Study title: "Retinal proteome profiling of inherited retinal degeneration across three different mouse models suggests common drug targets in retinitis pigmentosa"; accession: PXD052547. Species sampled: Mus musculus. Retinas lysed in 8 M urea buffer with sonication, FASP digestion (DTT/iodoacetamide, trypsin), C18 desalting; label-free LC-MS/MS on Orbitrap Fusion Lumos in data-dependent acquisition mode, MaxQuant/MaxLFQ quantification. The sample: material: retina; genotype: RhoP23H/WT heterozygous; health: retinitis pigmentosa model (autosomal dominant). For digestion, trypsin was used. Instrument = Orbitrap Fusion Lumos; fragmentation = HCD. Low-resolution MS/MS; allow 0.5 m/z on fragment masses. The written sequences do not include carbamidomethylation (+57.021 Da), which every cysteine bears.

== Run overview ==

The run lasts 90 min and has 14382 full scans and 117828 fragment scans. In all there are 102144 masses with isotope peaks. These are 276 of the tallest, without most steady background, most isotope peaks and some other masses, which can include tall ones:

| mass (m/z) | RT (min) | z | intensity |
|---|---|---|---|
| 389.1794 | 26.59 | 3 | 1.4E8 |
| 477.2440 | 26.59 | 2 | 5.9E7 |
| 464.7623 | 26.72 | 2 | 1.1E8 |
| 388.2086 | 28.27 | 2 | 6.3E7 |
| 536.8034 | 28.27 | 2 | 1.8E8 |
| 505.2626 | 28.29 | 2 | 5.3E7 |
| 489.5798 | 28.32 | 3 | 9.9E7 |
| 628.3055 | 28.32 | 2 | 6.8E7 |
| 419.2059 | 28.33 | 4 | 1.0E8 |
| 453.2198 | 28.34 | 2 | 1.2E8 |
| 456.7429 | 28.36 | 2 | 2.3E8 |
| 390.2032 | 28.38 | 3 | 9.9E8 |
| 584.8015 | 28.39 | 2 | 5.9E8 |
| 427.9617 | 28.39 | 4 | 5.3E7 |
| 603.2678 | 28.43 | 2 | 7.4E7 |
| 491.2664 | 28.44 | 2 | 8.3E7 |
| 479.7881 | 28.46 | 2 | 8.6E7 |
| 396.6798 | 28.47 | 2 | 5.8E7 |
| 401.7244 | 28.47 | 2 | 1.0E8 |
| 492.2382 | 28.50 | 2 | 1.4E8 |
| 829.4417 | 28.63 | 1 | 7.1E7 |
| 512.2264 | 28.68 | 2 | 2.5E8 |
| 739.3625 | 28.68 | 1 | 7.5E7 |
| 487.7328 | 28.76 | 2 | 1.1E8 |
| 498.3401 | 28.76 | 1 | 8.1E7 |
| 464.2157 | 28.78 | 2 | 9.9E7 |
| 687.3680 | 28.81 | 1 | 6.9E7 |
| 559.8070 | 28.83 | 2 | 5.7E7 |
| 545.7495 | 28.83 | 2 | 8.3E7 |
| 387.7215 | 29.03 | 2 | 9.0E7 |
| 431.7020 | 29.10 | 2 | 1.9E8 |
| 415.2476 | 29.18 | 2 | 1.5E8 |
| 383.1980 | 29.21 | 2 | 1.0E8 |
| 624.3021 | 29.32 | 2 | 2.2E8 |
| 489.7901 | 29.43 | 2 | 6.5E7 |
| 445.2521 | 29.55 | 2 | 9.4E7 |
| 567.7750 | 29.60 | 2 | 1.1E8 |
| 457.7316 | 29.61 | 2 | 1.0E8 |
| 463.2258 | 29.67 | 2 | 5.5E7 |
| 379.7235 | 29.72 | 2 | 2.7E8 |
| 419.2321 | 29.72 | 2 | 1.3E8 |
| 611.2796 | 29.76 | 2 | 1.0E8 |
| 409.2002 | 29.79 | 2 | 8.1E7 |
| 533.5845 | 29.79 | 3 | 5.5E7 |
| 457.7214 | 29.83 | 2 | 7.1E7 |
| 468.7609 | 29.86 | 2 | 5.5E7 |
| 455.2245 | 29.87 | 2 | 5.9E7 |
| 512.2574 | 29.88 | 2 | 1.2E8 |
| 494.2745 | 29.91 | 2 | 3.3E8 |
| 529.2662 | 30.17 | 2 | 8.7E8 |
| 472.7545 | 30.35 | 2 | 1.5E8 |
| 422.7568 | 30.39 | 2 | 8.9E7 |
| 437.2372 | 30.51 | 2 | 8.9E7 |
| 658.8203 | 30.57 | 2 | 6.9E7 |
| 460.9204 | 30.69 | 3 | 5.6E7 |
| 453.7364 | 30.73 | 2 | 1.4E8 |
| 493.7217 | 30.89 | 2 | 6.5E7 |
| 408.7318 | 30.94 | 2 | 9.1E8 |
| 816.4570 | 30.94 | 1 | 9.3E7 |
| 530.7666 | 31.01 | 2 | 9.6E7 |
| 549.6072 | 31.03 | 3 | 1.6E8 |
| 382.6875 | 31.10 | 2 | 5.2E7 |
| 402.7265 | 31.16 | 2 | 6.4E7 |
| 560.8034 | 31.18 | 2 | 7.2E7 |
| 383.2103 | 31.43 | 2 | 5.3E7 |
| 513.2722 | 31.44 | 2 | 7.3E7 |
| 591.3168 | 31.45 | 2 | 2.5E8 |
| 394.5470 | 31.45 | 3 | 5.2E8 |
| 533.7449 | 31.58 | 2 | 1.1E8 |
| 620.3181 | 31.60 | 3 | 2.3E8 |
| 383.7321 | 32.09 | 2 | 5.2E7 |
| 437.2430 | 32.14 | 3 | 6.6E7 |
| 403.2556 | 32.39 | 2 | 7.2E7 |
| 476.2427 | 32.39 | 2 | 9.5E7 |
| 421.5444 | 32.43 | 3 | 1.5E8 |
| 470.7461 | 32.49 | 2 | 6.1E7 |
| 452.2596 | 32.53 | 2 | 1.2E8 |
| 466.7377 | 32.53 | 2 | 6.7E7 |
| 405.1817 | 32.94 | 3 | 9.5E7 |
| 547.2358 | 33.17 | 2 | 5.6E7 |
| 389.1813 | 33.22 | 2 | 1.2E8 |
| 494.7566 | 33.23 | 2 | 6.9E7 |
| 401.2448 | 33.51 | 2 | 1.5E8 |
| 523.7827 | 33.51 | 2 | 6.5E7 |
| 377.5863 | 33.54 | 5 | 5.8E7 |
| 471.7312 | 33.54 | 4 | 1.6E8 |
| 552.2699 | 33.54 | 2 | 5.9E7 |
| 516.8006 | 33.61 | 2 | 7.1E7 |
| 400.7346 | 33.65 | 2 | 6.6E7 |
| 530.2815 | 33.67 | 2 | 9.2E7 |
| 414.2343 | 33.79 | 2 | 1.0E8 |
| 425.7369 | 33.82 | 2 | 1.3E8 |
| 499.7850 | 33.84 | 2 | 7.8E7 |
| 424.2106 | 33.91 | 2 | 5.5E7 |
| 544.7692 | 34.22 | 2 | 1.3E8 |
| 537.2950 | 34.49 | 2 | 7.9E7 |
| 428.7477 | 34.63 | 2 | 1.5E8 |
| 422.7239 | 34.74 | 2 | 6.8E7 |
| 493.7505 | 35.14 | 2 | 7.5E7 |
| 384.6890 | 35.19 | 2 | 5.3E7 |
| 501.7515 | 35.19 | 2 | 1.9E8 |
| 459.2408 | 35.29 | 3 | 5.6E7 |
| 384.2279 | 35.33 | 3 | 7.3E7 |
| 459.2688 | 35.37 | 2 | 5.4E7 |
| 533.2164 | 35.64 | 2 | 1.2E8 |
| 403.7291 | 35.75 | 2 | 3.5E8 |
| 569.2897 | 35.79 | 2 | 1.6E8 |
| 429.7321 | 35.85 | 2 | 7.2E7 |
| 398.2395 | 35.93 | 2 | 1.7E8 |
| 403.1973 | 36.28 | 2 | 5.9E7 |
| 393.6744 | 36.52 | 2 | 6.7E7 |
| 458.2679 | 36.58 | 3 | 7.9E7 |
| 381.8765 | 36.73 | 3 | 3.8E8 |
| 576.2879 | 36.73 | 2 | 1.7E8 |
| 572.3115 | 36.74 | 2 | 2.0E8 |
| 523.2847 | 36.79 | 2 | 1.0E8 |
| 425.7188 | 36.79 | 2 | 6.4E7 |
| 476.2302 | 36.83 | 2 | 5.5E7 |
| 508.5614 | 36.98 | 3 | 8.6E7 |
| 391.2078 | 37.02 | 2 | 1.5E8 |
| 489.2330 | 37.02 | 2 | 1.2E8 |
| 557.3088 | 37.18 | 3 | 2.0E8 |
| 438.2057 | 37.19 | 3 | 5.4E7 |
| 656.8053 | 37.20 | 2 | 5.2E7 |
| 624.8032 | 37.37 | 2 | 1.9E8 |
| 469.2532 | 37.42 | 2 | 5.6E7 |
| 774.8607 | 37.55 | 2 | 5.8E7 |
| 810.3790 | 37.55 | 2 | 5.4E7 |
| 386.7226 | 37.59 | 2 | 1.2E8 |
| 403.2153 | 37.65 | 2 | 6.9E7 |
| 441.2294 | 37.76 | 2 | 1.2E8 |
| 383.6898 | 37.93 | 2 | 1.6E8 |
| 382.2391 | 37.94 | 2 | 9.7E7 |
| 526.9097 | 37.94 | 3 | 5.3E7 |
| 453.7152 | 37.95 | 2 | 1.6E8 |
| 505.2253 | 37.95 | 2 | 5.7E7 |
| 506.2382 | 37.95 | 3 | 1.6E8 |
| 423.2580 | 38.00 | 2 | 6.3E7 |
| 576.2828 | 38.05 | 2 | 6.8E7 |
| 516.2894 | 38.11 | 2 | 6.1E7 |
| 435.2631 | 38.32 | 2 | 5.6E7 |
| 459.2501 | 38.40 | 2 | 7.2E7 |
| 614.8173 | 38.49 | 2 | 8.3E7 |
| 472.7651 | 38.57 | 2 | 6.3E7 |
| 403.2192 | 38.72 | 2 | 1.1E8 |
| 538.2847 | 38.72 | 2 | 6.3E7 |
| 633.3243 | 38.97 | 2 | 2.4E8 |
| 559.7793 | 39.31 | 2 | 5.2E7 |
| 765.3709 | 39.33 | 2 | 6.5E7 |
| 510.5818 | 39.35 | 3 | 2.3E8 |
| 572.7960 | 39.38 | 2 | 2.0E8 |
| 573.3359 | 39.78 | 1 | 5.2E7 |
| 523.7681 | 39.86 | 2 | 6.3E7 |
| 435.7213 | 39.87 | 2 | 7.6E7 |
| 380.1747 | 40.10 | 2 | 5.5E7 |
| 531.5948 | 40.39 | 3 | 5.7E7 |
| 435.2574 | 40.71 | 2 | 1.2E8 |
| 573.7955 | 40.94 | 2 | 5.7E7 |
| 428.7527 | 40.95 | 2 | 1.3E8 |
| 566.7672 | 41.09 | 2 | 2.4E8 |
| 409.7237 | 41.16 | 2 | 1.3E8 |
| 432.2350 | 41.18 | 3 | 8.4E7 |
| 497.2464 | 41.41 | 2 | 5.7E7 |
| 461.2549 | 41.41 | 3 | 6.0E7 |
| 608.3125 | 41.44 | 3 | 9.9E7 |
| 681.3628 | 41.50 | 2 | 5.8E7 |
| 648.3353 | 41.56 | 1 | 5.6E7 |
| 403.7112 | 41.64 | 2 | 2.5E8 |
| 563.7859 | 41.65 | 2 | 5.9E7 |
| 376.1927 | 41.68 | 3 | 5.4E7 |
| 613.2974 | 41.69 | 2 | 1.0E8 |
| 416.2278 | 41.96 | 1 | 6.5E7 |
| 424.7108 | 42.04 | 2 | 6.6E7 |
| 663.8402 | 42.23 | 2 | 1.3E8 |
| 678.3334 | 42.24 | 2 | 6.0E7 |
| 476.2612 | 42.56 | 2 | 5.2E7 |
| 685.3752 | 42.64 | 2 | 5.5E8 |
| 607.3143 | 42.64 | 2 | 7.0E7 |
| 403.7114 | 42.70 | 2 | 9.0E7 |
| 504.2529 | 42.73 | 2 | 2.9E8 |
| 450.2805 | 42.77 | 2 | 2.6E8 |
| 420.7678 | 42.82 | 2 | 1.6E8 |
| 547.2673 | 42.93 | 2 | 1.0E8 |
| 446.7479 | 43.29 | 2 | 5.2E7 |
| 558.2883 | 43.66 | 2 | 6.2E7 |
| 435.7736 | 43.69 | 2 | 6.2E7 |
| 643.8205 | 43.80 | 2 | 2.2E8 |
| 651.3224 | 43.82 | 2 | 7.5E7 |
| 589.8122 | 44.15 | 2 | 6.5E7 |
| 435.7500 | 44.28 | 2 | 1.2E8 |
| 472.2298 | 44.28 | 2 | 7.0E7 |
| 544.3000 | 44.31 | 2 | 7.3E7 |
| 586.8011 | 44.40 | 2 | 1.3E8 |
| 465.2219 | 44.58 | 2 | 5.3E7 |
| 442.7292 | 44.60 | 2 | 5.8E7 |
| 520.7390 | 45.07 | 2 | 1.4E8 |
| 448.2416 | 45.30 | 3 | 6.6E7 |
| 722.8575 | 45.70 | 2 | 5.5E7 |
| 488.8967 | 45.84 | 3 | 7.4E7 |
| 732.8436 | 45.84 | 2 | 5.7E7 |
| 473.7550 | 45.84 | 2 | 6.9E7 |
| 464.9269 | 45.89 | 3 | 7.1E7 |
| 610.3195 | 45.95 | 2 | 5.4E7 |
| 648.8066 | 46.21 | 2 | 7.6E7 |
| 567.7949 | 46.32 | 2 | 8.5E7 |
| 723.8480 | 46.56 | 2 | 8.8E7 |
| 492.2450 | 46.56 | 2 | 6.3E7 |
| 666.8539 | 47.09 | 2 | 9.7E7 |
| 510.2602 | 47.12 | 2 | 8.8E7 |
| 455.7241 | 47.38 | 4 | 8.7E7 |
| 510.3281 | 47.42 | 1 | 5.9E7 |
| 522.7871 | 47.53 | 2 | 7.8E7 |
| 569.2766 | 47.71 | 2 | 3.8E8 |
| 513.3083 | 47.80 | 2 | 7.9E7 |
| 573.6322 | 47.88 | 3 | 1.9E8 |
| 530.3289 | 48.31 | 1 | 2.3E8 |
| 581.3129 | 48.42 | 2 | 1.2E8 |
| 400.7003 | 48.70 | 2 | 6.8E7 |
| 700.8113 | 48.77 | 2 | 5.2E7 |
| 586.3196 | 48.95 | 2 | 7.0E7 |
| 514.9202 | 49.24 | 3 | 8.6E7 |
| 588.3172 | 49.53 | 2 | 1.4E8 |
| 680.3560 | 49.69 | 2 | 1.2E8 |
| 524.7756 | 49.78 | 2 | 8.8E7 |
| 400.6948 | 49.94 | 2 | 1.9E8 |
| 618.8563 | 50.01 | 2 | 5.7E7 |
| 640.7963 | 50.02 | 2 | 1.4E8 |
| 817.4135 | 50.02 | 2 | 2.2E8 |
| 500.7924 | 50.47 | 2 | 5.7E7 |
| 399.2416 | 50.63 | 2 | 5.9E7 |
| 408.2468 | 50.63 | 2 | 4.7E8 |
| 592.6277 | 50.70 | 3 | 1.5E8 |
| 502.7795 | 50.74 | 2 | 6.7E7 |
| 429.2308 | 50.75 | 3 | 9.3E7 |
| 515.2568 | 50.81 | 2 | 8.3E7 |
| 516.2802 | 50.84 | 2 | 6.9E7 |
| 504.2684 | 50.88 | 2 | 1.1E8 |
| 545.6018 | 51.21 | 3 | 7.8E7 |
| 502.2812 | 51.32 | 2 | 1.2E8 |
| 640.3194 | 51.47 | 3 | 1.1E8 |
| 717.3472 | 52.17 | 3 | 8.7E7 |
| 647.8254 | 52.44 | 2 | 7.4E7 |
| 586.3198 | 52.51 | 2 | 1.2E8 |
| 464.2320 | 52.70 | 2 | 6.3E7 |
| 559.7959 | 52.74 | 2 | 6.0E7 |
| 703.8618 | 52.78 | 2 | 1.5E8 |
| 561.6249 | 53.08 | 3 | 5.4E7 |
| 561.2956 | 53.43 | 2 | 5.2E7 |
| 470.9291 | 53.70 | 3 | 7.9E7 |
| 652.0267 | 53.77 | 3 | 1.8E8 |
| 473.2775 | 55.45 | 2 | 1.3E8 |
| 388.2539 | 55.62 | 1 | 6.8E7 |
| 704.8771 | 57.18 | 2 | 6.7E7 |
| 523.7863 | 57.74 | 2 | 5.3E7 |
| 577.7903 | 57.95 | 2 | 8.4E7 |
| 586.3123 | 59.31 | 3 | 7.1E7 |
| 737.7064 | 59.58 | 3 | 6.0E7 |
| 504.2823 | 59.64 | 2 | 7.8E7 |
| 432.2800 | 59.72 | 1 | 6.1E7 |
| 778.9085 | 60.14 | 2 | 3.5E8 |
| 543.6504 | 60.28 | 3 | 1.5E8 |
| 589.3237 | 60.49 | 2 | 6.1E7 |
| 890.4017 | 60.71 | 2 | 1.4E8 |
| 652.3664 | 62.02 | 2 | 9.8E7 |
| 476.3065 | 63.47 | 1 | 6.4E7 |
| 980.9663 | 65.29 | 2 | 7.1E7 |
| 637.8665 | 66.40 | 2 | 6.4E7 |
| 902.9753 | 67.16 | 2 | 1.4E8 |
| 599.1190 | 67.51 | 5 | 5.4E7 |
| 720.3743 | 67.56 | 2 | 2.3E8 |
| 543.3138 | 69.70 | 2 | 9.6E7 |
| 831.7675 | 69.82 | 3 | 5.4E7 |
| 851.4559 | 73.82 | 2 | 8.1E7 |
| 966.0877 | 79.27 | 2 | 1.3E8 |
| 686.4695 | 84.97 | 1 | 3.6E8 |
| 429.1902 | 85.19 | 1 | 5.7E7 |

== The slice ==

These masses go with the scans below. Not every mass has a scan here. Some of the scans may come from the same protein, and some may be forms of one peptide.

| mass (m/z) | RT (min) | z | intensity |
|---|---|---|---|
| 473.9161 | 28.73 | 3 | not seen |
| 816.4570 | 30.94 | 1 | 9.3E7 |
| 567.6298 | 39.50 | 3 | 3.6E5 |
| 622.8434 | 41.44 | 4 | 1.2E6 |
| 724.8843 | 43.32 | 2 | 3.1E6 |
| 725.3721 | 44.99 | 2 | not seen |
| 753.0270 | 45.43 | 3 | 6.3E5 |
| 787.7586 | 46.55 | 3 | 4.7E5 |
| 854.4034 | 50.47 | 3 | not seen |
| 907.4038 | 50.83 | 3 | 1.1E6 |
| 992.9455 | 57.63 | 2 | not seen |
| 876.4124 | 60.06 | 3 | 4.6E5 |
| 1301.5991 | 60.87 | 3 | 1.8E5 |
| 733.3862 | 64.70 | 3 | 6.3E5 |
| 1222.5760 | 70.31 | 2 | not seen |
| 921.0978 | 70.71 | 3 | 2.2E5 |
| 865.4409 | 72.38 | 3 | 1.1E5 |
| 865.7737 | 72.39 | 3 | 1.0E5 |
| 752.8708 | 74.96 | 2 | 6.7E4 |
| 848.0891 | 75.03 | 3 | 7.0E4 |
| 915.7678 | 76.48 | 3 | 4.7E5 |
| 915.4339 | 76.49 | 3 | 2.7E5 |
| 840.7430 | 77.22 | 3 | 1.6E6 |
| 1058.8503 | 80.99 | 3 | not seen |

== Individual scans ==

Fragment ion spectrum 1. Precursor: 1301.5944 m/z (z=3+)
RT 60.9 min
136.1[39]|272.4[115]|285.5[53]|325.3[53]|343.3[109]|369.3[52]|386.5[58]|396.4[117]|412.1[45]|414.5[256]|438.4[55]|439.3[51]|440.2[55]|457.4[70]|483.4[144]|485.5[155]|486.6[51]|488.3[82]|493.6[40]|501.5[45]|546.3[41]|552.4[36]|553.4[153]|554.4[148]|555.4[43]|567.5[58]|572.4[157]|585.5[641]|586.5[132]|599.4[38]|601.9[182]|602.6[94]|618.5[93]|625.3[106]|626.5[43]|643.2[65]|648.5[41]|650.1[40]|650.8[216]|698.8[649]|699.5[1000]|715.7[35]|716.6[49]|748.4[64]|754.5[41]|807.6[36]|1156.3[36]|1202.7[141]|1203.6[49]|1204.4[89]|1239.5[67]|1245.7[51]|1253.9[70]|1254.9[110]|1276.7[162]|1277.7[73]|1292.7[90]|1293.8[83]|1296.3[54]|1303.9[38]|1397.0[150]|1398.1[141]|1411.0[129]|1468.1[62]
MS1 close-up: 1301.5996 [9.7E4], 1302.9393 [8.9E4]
Marked peaks: 488.3: y_4; 585.5: y_5 +P; 748.4: y_6 +Y; 553.4: y_9++ +PPY; 1202.7: y_10 +P; 601.9: y_10++; 650.8: y_11++ +P; 1397.0: y_12 +P; 1276.7: y_22++; 1411.0: y_25++ +PGN; 1468.1: y_26++ +N; 272.4: b_3 +AAE; 343.3: b_4 +A; 414.5: b_5 +A; 485.5: b_6 +A; 572.4: b_7 +S; 567.5: y_5-H2O; 325.3: b_4-H2O; 396.4: b_5-H2O; 625.3: b_8-H2O; 457.4: a_6; 136.1: Y immonium; 486.6: b_6 iso1; 586.5: y_5 iso1; 626.5: b_8-H2O iso1; 1203.6: y_10 iso1; 1398.1: y_12 iso1
Proposed peptide: AAEAAASAYYNPGNPHN(deam)VYMPTSQPPPPPYYPPEDK [0.45] or AAEAAASAYYNPGNPHNVYMPTSQ(deam)PPPPPYYPPEDK [0.30] or AAEAAASAYYNPGN(deam)PHNVYMPTSQPPPPPYYPPEDK [0.05]
Protein: WW domain-binding protein 2 (Wbp2, P97765), if the peptide is right

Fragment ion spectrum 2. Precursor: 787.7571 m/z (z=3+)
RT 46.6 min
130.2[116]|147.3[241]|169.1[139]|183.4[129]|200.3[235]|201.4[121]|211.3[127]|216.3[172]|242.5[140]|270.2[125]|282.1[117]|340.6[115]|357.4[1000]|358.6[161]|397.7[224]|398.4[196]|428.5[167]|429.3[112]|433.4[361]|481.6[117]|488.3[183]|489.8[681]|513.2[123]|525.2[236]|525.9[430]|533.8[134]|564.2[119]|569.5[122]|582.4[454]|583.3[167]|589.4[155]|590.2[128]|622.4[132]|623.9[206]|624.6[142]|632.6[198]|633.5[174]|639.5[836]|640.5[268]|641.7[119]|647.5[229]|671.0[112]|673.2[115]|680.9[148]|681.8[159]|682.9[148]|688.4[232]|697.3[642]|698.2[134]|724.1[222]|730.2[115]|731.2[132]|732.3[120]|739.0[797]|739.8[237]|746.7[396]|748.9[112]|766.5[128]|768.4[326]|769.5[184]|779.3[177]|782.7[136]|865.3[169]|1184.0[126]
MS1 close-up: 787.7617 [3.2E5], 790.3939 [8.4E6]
Marked peaks: 147.3: y_1 +K; 357.4: y_3 +PI; 428.5: y_4 +A; 582.4: y_6 +PG; 639.5: y_7 +G; 768.4: y_8 +E; 748.9: y_15++; 270.2: b_5++; 433.4: b_9++; 489.8: b_10++ +I; 589.4: b_12++ +AQ; 746.7: b_15++ +SQV; 130.2: y_1-NH3; 622.4: y_7-NH3; 766.5: a_8; 697.3: b_7 or b_14++; 583.3: y_6 iso1; 640.5: y_7 iso1; 769.5: y_8 iso1
Proposed peptide: SPRPTSAPAIAQSQVTEGPGAPIK as its M+1 isotope [0.85]
Protein: Protein 4.1 (Epb41, P48193)

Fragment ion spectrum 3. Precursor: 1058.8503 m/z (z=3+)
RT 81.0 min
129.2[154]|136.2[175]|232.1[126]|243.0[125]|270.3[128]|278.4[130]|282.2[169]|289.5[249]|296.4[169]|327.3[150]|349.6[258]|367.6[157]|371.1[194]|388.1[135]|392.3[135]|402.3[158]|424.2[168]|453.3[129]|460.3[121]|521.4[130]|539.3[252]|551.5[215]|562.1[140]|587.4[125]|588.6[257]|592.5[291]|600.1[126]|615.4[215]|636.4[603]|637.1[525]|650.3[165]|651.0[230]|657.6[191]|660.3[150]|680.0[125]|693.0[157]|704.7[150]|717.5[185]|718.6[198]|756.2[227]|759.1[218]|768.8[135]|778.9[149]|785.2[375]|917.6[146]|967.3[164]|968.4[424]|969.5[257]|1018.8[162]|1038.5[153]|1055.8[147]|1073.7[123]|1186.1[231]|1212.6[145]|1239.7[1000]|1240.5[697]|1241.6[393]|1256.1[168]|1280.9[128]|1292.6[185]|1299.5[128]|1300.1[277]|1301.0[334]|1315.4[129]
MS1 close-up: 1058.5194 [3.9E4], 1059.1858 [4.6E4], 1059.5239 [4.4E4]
Marked peaks: 289.5: y_3 +GGR; 402.3: y_4 +L; 588.6: y_5 +W; 917.6: y_8 +AEE; 1018.8: y_9 +T; 1300.1: y_12 +PAL; 785.2: y_15++ +GPD; 968.4: y_19++; 1292.6: y_24++; 296.4: b_5++; 1239.7: b_10; 717.5: y_6 or b_12++; 136.2: Y immonium; 1240.5: b_10 iso1
Proposed peptide: KSDLFQEDLYPPTAGPDPALTAEEWLGGR as its M+1 isotope [0.40] or KSDLFQ(deam)EDLYPPTAGPDPALTAEEWLGGR [0.35]
Protein: Coronin-1A (Coro1a, O89053), if the peptide is right

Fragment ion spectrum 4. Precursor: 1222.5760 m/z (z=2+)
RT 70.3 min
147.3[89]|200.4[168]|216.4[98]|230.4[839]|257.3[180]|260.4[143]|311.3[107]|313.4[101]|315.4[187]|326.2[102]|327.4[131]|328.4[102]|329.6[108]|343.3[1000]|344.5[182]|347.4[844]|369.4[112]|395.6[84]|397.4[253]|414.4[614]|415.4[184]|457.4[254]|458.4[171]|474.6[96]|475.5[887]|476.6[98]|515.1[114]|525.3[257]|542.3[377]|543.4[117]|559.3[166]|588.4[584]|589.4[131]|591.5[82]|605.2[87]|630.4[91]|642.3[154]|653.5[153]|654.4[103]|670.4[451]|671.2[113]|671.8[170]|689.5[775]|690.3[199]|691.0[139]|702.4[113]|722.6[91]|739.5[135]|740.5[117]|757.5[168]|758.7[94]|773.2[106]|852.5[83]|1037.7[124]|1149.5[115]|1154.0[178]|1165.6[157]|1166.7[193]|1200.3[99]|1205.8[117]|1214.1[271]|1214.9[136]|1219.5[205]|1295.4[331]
Marked peaks: 147.3: y_1 +K; 260.4: y_2 +L; 347.4: y_3 +S; 475.5: y_4 +Q; 588.4: y_5 +I; 689.5: y_6 +T; 852.5: y_7 +Y; 1037.7: y_9 +AN; 1166.7: y_10 +Q(deam); 1295.4: y_11 +E; 230.4: b_2 +DN; 343.3: b_3 +L; 414.4: b_4 +A; 542.3: b_5 +Q; 670.4: b_6 +Q; 757.5: b_7 +S; 1149.5: b_10 +FNM; 457.4: y_4-H2O; 326.2: b_3-NH3; 397.4: b_4-NH3; 525.3: b_5-NH3; 653.5: b_6-NH3; 739.5: b_7-H2O; 315.4: a_3; 415.4: b_4 iso1; 476.6: y_4 iso1; 543.4: b_5 iso1; 589.4: y_5 iso1; 690.3: y_6 iso1; 758.7: b_7 iso1
Proposed peptide: DNLAQQSFNMEQ(deam)ANYTIQSLK [0.65] or DNLAQQSFNMEQANYTIQSLK as its M+1 isotope [0.15] or DNLAQQSFN(deam)MEQANYTIQSLK [0.10] or DNLAQQSFNMEQAN(deam)YTIQSLK [0.05]
Protein: Charged multivesicular body protein 5 (Chmp5, Q9D7S9)

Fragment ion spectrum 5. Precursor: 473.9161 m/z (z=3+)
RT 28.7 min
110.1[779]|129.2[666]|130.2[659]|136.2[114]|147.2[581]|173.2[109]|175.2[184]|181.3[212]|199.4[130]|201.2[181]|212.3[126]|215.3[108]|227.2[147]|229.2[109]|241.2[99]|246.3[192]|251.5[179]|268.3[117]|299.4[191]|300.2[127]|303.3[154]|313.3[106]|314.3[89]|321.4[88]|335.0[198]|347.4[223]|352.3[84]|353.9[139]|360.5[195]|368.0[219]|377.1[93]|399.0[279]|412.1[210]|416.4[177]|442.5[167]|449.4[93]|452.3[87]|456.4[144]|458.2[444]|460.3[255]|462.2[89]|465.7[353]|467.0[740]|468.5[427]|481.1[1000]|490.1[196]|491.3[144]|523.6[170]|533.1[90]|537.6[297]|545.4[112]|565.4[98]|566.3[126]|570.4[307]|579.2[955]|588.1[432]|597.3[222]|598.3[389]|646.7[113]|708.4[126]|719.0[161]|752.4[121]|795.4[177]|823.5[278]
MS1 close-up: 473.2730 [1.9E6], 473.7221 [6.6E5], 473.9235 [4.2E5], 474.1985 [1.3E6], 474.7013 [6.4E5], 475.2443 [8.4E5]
Marked peaks: 147.2: y_1 +K; 347.4: y_3 +VT; 545.4: y_9++; 646.7: y_11++ +TT; 352.3: b_6++; 537.6: b_9++ +QEL; 129.2: y_1-H2O; 212.3: b_2-H2O; 313.3: b_3-H2O; 303.3: a_3; 416.4: y_7++ or b_7++; 460.3: y_4 or b_4; 481.1: y_8++ or b_8++
Proposed peptide: KTTEENQELVTK [0.98]
Protein: Autophagy-related protein 16 domain-containing protein (Atg16l1, Q3TQX8)

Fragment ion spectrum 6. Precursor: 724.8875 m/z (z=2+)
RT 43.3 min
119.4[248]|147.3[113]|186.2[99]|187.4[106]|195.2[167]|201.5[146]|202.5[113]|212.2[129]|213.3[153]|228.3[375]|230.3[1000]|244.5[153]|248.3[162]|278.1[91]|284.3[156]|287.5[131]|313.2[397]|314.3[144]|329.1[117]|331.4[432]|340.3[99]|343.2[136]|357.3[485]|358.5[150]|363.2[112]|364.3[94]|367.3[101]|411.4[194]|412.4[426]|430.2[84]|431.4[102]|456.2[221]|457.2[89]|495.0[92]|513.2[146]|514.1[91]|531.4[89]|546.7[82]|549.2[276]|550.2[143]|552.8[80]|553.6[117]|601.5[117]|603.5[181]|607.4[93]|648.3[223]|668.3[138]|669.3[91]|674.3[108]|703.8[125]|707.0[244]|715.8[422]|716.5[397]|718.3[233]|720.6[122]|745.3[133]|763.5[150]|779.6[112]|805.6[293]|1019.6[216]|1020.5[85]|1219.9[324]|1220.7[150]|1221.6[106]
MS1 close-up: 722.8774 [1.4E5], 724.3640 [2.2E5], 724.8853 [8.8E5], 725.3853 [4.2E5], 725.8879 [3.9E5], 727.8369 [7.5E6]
Marked peaks: 147.3: y_1 +K; 431.4: y_4 +NAV; 603.5: y_6 +TA; 805.6: y_8 +SD; 1019.6: y_10 +TI; 1219.9: y_12 +TV; 230.3: b_2 +TQ; 331.4: b_3 +T; 430.2: b_4 +V; 531.4: b_5 +T; 228.3: y_2-H2O; 212.2: b_2-H2O; 213.3: b_2-NH3; 313.2: b_3-H2O; 412.4: b_4-H2O; 715.8: p-H2O++; 1020.5: y_10 iso1
Proposed peptide: TQTVTISDTANAVK [0.99]
Protein: Protein 4.1 (Epb41, P48193)

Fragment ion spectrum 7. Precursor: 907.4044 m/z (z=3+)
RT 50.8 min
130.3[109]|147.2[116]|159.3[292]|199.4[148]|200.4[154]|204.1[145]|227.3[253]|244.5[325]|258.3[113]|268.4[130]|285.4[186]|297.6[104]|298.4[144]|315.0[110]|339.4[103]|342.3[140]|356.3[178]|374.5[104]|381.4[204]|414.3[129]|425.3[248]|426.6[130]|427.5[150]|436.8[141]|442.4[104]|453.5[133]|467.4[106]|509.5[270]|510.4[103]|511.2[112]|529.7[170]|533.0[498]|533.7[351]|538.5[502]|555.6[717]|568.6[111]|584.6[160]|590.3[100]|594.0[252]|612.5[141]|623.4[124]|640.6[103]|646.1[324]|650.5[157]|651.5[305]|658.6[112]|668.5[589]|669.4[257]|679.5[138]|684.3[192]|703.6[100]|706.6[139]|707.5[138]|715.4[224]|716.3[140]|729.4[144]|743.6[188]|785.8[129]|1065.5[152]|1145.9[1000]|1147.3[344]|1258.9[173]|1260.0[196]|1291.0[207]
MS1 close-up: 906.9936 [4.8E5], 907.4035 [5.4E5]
Marked peaks: 147.2: y_1 +K; 381.4: y_3 +YA; 533.0: y_9++; 646.1: y_11++ +PE; 703.6: y_12++ +D; 285.4: b_2 +QR; 414.3: b_3 +E; 612.5: b_5 +PT; 743.6: b_6 +M; 529.7: b_8++ +QW; 715.4: b_11++ +QED; 130.3: y_1-NH3; 200.4: y_2-H2O; 159.3: W immonium
Proposed peptide: QREPTMQWQEDPEPEDENVYAK as its M+1 isotope [0.80]
Protein: NADH dehydrogenase [ubiquinone] 1 beta subcomplex subunit 11, mitochondrial (Ndufb11, O09111), if the peptide is right

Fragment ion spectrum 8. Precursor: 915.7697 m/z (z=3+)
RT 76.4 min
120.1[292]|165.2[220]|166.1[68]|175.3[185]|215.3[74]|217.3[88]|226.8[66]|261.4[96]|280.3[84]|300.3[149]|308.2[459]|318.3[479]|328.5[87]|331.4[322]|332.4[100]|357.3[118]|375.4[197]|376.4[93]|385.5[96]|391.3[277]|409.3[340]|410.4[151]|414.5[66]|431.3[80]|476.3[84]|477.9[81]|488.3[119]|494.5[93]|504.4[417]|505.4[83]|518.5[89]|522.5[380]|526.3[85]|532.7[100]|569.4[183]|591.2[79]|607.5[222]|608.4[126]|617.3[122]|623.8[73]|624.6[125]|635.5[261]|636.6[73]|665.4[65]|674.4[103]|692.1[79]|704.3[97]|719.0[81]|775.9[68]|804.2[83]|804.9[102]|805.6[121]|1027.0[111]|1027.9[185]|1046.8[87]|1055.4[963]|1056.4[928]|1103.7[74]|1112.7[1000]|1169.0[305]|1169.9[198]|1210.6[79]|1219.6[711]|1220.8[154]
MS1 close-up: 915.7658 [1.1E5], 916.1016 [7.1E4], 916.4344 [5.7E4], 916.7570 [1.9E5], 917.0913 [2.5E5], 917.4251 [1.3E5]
Marked peaks: 175.3: y_1 +R; 331.4: y_2 +R; 518.5: y_8++; 623.8: y_10++ +PI; 1027.0: y_18++; 1055.4: y_19++ +G; 704.3: y_19+++; 1169.0: y_21++ +LL; 1219.6: y_22++ +T; 308.2: b_2 +FC; 409.3: b_3 +T; 522.5: b_4 +L; 635.5: b_5 +L; 318.3: b_5++; 1046.8: y_19-H2O++; 391.3: b_3-H2O; 504.4: b_4-H2O; 607.5: a_5; 120.1: F immonium; 505.4: b_4-H2O iso1; 636.6: b_5 iso1
Proposed peptide: FCTLLGGTTADAMCPILEFEADRR as its M+1 isotope [0.35]
Protein: V-type proton ATPase subunit d 1 (Atp6v0d1, P51863), if the peptide is right

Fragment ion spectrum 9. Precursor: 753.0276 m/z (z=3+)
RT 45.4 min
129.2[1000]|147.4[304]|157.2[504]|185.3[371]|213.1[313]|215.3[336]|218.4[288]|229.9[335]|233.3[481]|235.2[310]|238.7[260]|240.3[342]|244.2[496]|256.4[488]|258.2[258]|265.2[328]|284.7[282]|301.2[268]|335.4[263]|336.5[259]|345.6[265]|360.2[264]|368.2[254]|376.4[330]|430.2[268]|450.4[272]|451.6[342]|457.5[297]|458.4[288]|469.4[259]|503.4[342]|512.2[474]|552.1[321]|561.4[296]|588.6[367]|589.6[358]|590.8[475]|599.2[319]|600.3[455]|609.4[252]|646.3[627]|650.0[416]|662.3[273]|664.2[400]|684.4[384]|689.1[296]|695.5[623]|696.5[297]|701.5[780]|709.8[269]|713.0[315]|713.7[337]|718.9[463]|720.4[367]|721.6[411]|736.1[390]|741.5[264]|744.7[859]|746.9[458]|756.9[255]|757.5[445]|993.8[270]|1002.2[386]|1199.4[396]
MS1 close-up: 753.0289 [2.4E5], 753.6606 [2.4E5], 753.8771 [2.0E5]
Marked peaks: 147.4: y_1 +K; 335.4: y_3 +TS; 450.4: y_4 +D; 741.5: y_6 +YQ; 664.2: y_11++; 721.6: y_12++ +D; 756.9: y_13++ +A; 157.2: b_2 +VG; 256.4: b_3 +V; 744.7: b_8; 561.4: y_5-NH3; 129.2: a_2 or y_1-H2O; 746.9: p-H2O+++
Proposed peptide: VGVGTCGIADKPMTQYQDTSK as its M+1 isotope [0.75] or VGVGTCGIADKPMTQ(deam)YQDTSK [0.10]
Protein: Survival of motor neuron-related-splicing factor 30 (Smndc1, Q8BGT7)

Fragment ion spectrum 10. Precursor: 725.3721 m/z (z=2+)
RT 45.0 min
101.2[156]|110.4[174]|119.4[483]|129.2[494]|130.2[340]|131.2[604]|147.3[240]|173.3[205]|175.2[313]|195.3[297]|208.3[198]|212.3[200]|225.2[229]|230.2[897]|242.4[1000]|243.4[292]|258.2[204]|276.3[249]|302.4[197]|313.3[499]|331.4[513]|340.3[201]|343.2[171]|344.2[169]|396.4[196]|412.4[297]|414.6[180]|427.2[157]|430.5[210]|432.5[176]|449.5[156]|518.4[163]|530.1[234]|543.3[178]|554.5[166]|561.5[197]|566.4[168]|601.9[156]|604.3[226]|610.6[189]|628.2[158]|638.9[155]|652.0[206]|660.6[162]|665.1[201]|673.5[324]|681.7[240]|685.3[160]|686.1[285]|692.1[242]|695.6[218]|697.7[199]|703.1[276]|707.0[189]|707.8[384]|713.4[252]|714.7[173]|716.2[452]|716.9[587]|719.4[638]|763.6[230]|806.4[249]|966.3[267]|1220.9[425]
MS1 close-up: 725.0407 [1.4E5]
Relative to scan 6, the neutral mass is about 0.97 Da heavier. The peaks in common include scan 6's b_2, b_3, b_4 and y_1.
Marked peaks: 147.3: y_1 +K; 432.5: y_4 +N(deam)AV; 604.3: y_6 +TA; 719.4: y_7 +D; 806.4: y_8 +S; 1220.9: y_12; 230.2: b_2 +TQ; 331.4: b_3 +T; 430.5: b_4 +V; 129.2: y_1-H2O; 212.3: b_2-H2O; 313.3: b_3-H2O; 412.4: b_4-H2O; 713.4: b_7-H2O; 716.2: p-H2O++
Proposed peptide: TQTVTISDTAN(deam)AVK [0.90]
Protein: Protein 4.1 (Epb41, P48193)

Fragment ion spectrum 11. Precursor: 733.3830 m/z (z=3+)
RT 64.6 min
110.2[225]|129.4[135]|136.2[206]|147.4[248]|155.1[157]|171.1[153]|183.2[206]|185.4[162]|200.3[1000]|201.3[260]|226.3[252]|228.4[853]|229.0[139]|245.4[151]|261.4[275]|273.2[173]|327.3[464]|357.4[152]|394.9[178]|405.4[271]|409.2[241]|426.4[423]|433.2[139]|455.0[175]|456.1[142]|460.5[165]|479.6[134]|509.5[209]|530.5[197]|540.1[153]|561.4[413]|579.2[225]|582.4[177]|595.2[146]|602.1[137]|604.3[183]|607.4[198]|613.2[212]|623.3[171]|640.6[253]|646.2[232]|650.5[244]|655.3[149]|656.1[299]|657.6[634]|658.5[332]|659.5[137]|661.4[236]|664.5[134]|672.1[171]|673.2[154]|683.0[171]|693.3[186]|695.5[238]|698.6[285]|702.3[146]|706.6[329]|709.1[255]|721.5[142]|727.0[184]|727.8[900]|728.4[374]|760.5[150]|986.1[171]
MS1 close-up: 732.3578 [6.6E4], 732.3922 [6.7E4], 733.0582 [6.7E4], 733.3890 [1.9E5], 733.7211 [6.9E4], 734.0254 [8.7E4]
Marked peaks: 147.4: y_1 +K; 409.2: y_3 +FN(deam); 561.4: y_9++; 683.0: y_11++ +QD; 986.1: y_16++; 228.4: b_2 +NL; 327.3: b_3 +V; 721.5: b_6 +EQH; 530.5: b_9-H2O++; 200.3: a_2; 727.8: p-H2O+++; 110.2: H immonium; 136.2: Y immonium
Proposed peptide: NLVEQHIQDIVVHYTFN(deam)K [0.60] or NLVEQHIQ(deam)DIVVHYTFNK [0.20] or NLVEQHIQDIVVHYTFNK as its M+1 isotope [0.05]
Protein: Dolichyl-diphosphooligosaccharide--protein glycosyltransferase subunit 1 (Rpn1, Q91YQ5)

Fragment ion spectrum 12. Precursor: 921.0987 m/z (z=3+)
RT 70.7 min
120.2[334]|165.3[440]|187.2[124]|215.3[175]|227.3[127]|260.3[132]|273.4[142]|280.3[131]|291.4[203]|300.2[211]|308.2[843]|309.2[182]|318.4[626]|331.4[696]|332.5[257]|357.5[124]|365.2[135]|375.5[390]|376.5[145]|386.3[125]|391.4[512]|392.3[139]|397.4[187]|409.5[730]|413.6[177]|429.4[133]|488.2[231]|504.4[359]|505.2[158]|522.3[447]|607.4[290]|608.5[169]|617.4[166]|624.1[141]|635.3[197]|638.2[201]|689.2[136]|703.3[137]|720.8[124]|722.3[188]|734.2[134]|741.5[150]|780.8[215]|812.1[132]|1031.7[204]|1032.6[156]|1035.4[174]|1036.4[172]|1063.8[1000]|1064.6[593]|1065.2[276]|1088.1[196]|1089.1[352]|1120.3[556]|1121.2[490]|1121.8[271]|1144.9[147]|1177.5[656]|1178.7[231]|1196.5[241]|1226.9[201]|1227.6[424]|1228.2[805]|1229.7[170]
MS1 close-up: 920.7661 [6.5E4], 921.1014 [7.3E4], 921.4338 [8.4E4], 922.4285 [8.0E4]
Marked peaks: 331.4: y_2 +RR; 397.4: y_6++; 1063.8: y_19++; 1120.3: y_20++ +L; 1227.6: y_22++ +TL; 308.2: b_2 +FC; 409.5: b_3 +T; 522.3: b_4 +L; 635.3: b_5 +L; 375.5: b_7++ +GG; 429.4: y_3-NH3; 504.4: b_4-H2O; 617.4: b_5-H2O; 280.3: a_2; 607.4: a_5; 1035.4: y_8 or y_18++; 120.2: F immonium; 505.2: b_4-H2O iso1
Proposed peptide: FCTLLGGTTADAM(ox)CPILEFEADRR as its M+1 isotope [0.35]
Protein: V-type proton ATPase subunit d 1 (Atp6v0d1, P51863), if the peptide is right

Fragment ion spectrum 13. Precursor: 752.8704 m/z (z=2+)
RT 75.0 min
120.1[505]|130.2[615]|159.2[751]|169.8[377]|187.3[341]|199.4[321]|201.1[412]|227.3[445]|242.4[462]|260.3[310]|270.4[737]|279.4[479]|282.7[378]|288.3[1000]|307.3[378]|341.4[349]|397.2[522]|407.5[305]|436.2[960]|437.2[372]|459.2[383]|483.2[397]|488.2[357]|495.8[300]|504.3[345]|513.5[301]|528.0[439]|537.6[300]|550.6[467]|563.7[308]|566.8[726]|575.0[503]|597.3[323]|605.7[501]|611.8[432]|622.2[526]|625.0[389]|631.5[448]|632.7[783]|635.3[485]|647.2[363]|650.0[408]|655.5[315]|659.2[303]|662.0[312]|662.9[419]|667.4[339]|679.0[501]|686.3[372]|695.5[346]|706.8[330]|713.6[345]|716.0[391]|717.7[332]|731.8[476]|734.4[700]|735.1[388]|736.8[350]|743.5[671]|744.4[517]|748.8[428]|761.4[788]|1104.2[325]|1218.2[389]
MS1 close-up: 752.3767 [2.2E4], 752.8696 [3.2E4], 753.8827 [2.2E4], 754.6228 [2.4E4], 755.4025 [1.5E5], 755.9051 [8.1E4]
Marked peaks: 504.3: y_4; 632.7: y_5 +Q; 761.4: y_6 +E; 288.3: b_2 +WT; 631.5: b_5 +IDD; 260.3: a_2
Proposed peptide: WTIDDIEQSLER [0.98]
Protein: Pseudouridylate synthase TRUB1 (Trub1, Q8C0D0)

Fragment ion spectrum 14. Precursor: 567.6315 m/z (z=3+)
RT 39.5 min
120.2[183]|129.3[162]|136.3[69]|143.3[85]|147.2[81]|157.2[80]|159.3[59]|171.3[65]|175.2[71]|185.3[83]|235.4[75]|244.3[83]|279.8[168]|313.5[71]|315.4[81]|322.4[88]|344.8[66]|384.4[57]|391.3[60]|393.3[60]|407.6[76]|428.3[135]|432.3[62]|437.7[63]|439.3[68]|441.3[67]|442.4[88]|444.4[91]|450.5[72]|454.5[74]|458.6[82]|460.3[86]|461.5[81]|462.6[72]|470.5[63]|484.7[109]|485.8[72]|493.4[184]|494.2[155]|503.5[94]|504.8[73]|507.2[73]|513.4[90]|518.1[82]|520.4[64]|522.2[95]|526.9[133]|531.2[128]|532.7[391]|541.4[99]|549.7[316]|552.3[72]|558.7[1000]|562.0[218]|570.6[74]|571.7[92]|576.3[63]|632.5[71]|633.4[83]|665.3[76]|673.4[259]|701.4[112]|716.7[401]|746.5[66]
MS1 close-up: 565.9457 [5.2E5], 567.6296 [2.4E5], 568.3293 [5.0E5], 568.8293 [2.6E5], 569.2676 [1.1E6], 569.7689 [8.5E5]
Marked peaks: 558.7: y_5; 493.4: y_9++; 129.3: b_2++ +KQ; 470.5: b_5 +GVG; 716.7: b_7 +VF; 407.6: b_8++ +P; 244.3: y_2-H2O; 562.0: p-H2O+++; 120.2: F immonium
Proposed peptide: KQGVGVFPSQDPAQSR [0.99]
Protein: Isoform 2 of Synergin gamma (Synrg, Q5SV85-2)

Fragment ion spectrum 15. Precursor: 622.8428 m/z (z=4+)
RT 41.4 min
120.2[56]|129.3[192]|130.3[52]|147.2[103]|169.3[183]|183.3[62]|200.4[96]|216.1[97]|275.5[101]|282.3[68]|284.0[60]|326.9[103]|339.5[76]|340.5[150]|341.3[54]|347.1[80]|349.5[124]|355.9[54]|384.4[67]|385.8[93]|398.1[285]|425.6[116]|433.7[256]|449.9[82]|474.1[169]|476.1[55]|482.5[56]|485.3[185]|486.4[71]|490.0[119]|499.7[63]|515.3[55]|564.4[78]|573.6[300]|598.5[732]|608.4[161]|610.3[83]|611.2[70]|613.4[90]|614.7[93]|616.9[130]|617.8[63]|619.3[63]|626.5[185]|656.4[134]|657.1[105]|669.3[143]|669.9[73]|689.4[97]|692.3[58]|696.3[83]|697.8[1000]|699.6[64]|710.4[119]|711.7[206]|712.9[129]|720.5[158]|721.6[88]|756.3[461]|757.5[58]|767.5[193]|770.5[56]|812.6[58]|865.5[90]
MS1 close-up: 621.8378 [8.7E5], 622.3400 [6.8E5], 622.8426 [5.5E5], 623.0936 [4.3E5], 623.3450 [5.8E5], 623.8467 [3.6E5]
Marked peaks: 147.2: y_1 +K; 485.3: y_4 +PIK; 613.4: y_6 +GA; 710.4: y_7 +P; 355.9: y_7++; 767.5: y_8 +G; 384.4: y_8++; 656.4: y_13++; 720.5: y_14++ +Q; 756.3: y_15++ +A; 812.6: y_16++ +I; 598.5: y_18+++ +PA; 349.5: b_7++; 865.5: b_9 +PA; 490.0: b_10++ +I; 486.4: y_4 iso1
Proposed peptide: SPRPTSAPAIAQSQVTEGPGAPIKK [0.99]
Protein: Protein 4.1 (Epb41, P48193)

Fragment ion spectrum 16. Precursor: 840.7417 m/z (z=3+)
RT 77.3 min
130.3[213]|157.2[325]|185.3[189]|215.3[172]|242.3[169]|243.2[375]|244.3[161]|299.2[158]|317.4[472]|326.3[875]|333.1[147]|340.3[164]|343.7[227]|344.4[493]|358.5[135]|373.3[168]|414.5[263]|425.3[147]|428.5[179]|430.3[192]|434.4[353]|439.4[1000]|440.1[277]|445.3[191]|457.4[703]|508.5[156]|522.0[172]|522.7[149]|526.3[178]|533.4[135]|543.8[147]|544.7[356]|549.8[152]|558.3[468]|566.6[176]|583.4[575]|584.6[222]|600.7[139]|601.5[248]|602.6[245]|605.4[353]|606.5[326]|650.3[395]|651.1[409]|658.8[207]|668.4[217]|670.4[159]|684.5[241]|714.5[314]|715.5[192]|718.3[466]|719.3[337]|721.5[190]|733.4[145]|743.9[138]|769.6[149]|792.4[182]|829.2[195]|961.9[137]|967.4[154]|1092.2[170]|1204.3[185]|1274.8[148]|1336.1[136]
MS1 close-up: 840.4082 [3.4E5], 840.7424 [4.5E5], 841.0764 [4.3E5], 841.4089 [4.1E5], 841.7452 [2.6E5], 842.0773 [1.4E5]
Marked peaks: 317.4: y_3 +GLK; 445.3: y_4 +Q; 605.4: y_5 +C; 718.3: y_6 +I; 1274.8: y_11; 658.8: b_12++; 130.3: y_1-NH3; 242.3: y_2-H2O; 299.2: y_3-H2O
Proposed peptide: WNTDNTLGTEIAIEDQICQGLK as its M+1 isotope [0.90]
Protein: Non-selective voltage-gated ion channel VDAC2 (Vdac2, Q60930)

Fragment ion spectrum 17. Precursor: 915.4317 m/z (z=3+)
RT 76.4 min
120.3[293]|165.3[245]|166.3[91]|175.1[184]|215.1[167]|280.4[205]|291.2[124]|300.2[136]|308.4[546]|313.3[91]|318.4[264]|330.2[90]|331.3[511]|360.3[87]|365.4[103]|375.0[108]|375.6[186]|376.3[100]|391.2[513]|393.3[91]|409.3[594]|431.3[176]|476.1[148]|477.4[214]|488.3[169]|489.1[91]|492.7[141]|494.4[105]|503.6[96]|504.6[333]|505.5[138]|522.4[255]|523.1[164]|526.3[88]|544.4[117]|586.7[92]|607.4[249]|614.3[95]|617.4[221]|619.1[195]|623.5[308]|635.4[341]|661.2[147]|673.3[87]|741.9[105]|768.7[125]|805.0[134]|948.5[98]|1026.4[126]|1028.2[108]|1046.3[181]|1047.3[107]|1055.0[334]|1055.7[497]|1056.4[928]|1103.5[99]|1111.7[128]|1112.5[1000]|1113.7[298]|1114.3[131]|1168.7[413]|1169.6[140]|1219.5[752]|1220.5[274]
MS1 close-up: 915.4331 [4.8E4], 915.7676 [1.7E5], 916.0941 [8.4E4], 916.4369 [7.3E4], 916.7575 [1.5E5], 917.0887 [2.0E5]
Marked peaks: 175.1: y_1 +R; 331.3: y_2 +R; 623.5: y_10++; 1055.7: y_19++; 1168.7: y_21++ +LL; 1219.5: y_22++ +T; 409.3: b_3 +FCT; 522.4: b_4 +L; 635.4: b_5 +L; 391.2: b_3-H2O; 617.4: b_5-H2O; 607.4: a_5; 120.3: F immonium
Proposed peptide: FCTLLGGTTADAMCPILEFEADRR [0.90]
Protein: V-type proton ATPase subunit d 1 (Atp6v0d1, P51863)

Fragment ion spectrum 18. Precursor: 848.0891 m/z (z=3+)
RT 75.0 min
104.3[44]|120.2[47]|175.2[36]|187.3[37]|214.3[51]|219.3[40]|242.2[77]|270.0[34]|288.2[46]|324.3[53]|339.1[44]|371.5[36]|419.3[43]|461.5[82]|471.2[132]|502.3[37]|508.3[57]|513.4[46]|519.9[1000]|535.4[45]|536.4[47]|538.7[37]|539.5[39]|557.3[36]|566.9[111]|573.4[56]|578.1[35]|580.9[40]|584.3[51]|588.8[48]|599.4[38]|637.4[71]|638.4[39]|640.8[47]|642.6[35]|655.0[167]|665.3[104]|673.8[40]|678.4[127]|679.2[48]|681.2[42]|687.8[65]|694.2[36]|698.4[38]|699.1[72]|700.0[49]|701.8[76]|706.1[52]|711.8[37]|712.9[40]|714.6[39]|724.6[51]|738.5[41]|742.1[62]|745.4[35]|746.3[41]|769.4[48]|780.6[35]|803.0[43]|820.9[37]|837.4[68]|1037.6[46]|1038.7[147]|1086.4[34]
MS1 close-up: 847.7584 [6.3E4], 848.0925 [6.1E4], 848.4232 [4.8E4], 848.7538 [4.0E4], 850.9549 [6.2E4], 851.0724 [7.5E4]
Marked peaks: 175.2: y_1 +R; 288.2: y_2 +I; 502.3: y_4 +DV; 1037.6: y_9; 242.2: b_2 +QL; 471.2: b_4 +NN(deam); 655.0: y_12-H2O++; 339.1: b_3-NH3
Proposed peptide: QLNN(deam)LADSTEEGTMPPELVDVIR [0.20] or QLNNLADSTEEGTMPPELVDVIR as its M+1 isotope [0.20] or QLN(deam)NLADSTEEGTMPPELVDVIR [0.10]
Protein: Guanine nucleotide-binding protein G(t) subunit alpha-2 (Gnat2, P50149), if the peptide is right

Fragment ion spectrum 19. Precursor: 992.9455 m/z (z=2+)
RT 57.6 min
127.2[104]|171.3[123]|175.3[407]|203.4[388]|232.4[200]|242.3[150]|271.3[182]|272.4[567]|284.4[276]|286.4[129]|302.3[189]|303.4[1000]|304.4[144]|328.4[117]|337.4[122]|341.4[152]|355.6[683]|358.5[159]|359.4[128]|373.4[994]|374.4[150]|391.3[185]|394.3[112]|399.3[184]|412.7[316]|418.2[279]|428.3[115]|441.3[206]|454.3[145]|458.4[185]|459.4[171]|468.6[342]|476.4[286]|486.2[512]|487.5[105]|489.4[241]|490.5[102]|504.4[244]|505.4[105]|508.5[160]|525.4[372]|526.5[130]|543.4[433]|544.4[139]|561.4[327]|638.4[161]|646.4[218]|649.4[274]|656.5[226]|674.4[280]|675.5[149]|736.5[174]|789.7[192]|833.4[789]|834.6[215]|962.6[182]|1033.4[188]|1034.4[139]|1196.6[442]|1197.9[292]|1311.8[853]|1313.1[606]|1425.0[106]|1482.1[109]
Marked peaks: 303.4: y_3 +AGR; 418.2: y_4 +D; 489.4: y_5 +A; 649.4: y_6 +C; 736.5: y_7 +S; 833.4: y_8 +P; 962.6: y_9 +E; 1196.6: y_11 +YA; 1311.8: y_12 +D; 203.4: b_2 +AM; 391.3: b_4 +ST; 504.4: b_5 +L; 561.4: b_6 +G; 674.4: b_7 +I; 286.4: y_3-NH3; 508.5: y_10-H2O++; 373.4: b_4-H2O; 543.4: b_6-H2O; 656.5: b_7-H2O; 476.4: a_5; 646.4: a_7; 175.3: y_1 or a_2; 374.4: b_4-H2O iso1; 490.5: y_5 iso1; 505.4: b_5 iso1; 544.4: b_6-H2O iso1; 675.5: b_7 iso1; 834.6: y_8 iso1
Proposed peptide: AMSTLGIDYAEPSCADAGR [0.99]
Protein: Guanine nucleotide-binding protein G(t) subunit alpha-2 (Gnat2, P50149)

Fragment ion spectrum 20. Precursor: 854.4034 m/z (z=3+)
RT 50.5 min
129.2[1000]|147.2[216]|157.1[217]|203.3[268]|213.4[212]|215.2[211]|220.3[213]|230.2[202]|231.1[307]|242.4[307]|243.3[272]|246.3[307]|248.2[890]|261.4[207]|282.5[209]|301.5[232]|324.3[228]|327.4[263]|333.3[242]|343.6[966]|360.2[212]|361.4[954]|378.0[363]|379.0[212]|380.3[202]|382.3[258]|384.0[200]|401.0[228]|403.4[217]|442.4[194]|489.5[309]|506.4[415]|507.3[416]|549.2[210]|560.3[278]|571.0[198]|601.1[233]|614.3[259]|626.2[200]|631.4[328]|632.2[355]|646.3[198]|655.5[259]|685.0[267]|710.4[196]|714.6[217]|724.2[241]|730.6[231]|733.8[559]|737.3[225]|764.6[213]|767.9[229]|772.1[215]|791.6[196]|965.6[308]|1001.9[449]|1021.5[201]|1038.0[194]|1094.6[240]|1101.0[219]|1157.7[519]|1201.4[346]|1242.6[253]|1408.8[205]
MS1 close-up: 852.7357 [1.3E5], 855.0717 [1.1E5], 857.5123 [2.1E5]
Marked peaks: 147.2: y_1 +K; 246.3: y_2 +V; 507.3: y_14+++; 1001.9: y_19++; 1101.0: y_21++ +QA; 1157.7: y_22++ +L; 1201.4: y_23++ +S; 248.2: b_2 +CS; 489.5: b_4 +LQ; 560.3: b_5 +A; 631.4: b_6 +A; 129.2: y_1-H2O; 230.2: b_2-H2O; 220.3: a_2; 333.3: a_3
Proposed peptide: CSLQAAAILDANDSHQTDTSSQ(deam)VK [0.40] or CSLQAAAILDANDSHQTDTSSQVK as its M+1 isotope [0.30] or CSLQAAAILDAN(deam)DSHQTDTSSQVK [0.05] or CSLQAAAILDANDSHQ(deam)TDTSSQVK [0.05]
Protein: Signal recognition particle subunit SRP68 (Srp68, Q8BMA6)

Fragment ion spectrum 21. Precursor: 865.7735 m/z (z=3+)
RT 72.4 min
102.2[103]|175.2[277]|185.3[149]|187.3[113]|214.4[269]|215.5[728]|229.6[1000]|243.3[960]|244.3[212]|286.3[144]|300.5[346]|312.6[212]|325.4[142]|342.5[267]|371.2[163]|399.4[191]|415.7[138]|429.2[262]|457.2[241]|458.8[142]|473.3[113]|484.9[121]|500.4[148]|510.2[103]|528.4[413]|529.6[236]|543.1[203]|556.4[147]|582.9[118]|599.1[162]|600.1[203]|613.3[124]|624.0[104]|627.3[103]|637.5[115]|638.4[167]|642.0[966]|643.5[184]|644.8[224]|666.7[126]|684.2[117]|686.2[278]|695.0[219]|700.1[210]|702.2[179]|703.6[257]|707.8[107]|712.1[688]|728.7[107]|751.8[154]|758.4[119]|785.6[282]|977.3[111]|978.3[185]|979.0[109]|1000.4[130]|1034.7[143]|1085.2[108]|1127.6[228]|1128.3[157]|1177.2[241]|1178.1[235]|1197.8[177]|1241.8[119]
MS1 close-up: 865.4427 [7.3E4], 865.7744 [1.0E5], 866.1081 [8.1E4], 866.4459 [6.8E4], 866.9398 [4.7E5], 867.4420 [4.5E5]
Marked peaks: 175.2: y_1 +R; 543.1: y_11++; 243.3: b_2 +LE; 342.5: b_3 +V; 229.6: b_4++ +D; 528.4: b_5 +A; 977.3: b_21++; 215.5: a_2; 457.2: b_4 or y_8++; 1197.8: y_12 or b_12
Proposed peptide: LEVDAIVNAANSSLLGGGGVDGCIHR as its M+1 isotope [0.30] or LEVDAIVN(deam)AANSSLLGGGGVDGCIHR [0.20] or LEVDAIVNAAN(deam)SSLLGGGGVDGCIHR [0.15]
Protein: ADP-ribose glycohydrolase MACROD1 (Macrod1, Q922B1), if the peptide is right

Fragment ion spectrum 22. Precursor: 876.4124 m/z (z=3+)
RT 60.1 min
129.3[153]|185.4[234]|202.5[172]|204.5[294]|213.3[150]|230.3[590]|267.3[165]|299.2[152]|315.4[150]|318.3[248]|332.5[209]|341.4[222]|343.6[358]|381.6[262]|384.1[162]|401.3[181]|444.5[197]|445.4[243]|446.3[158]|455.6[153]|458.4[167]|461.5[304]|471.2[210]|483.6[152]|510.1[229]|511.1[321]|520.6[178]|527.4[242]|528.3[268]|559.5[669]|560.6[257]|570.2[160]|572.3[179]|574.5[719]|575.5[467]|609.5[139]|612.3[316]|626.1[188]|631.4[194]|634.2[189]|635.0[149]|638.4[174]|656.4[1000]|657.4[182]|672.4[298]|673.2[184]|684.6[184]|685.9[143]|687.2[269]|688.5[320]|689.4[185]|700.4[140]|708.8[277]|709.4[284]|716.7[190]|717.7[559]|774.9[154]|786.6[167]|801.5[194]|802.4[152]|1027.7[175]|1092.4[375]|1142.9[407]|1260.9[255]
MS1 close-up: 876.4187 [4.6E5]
Marked peaks: 204.5: y_2 +GK; 332.5: y_3 +Q; 445.4: y_4 +L; 559.5: y_5 +N; 672.4: y_6 +I; 1260.9: y_11; 267.3: b_2 +EH; 528.3: b_4 +NF; 656.4: b_5 +Q; 520.6: b_9++; 570.2: b_10++ +V; 129.3: y_1-H2O; 638.4: b_5-H2O; 560.6: y_5 iso1; 657.4: b_5 iso1
Proposed peptide: EHNFQPGDNVEVCEGELINLQGK as its M+1 isotope [0.75] or EHNFQPGDN(deam)VEVCEGELINLQGK [0.05] or EHNFQPGDNVEVCEGELIN(deam)LQGK [0.05]
Protein: Transcription elongation factor SPT5 (Supt5h, O55201)

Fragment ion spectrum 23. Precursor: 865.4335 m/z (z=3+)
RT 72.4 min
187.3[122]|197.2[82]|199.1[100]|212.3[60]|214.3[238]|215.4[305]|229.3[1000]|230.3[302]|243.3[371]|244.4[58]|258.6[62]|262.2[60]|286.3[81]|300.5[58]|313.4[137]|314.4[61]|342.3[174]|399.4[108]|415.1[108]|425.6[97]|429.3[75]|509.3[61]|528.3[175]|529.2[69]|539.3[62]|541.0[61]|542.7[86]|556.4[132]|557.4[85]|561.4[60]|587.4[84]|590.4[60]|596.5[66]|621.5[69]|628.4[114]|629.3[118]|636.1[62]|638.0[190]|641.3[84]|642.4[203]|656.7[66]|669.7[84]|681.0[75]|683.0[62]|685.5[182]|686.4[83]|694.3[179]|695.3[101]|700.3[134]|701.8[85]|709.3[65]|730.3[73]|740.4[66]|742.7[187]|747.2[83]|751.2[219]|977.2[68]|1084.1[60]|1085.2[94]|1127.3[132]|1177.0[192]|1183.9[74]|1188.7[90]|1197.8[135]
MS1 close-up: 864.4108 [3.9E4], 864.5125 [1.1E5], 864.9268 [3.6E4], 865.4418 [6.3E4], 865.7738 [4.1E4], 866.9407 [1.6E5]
Marked peaks: 425.6: y_3 +IHR; 642.4: y_5 +GC; 1127.3: y_23++; 1177.0: y_24++ +V; 243.3: b_2 +LE; 342.3: b_3 +V; 229.3: b_4++ +D; 528.3: b_5 +A; 641.3: b_6 +I; 977.2: b_21++; 747.2: b_15-H2O++; 215.4: a_2; 1197.8: y_12 or b_12; 529.2: b_5 iso1
Proposed peptide: LEVDAIVNAANSSLLGGGGVDGCIHR [0.90]
Protein: ADP-ribose glycohydrolase MACROD1 (Macrod1, Q922B1)

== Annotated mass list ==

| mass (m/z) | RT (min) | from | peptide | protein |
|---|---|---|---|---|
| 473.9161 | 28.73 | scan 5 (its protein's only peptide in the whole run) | KTTEENQELVTK | Atg16l1 (rests on one peptide) |
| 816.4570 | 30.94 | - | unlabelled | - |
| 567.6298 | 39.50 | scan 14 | KQGVGVFPSQDPAQSR | Synrg |
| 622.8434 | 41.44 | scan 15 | SPRPTSAPAIAQSQVTEGPGAPIKK | Epb41 |
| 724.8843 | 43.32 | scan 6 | TQTVTISDTANAVK | Epb41 |
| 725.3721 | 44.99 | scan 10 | TQTVTISDTAN(deam)AVK | Epb41 |
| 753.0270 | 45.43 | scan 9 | VGVGTCGIADKPMTQYQDTSK as its M+1 isotope (uncertain) | Smndc1 |
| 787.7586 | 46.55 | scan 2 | SPRPTSAPAIAQSQVTEGPGAPIK as its M+1 isotope | Epb41 |
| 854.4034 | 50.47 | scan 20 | CSLQAAAILDANDSHQTDTSSQ(deam)VK (modification uncertain) | Srp68 |
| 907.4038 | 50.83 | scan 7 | QREPTMQWQEDPEPEDENVYAK as its M+1 isotope (uncertain) | Ndufb11, if the peptide is right |
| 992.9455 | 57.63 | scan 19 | AMSTLGIDYAEPSCADAGR | Gnat2 |
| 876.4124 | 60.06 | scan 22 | EHNFQPGDNVEVCEGELINLQGK as its M+1 isotope (modification uncertain) | Supt5h |
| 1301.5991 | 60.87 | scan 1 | AAEAAASAYYNPGNPHN(deam)VYMPTSQPPPPPYYPPEDK (only a guess) | Wbp2, if the peptide is right |
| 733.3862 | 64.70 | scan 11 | NLVEQHIQDIVVHYTFN(deam)K (modification uncertain) | Rpn1 |
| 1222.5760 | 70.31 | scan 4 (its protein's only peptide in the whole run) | DNLAQQSFNMEQ(deam)ANYTIQSLK (modification uncertain) | Chmp5 (rests on one peptide) |
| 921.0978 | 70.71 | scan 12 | FCTLLGGTTADAM(ox)CPILEFEADRR as its M+1 isotope (only a guess) | Atp6v0d1, if the peptide is right |
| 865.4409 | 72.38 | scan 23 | LEVDAIVNAANSSLLGGGGVDGCIHR | Macrod1 |
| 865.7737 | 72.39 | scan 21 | LEVDAIVNAANSSLLGGGGVDGCIHR as its M+1 isotope (only a guess) | Macrod1, if the peptide is right |
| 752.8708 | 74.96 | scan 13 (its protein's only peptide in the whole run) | WTIDDIEQSLER | Trub1 (rests on one peptide) |
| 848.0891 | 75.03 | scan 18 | QLNN(deam)LADSTEEGTMPPELVDVIR (only a guess) | Gnat2, if the peptide is right |
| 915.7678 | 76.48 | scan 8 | FCTLLGGTTADAMCPILEFEADRR as its M+1 isotope (only a guess) | Atp6v0d1, if the peptide is right |
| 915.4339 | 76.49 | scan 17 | FCTLLGGTTADAMCPILEFEADRR | Atp6v0d1 |
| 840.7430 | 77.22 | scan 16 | WNTDNTLGTEIAIEDQICQGLK as its M+1 isotope | Vdac2 |
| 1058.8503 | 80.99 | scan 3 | KSDLFQEDLYPPTAGPDPALTAEEWLGGR as its M+1 isotope (only a guess) | Coro1a, if the peptide is right |

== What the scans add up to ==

- Scans 2, 6, 10 and 15: 3 peptides of Protein 4.1 (Epb41, P48193). These scans cover residues 556-580 and 728-741 of its 858 residues.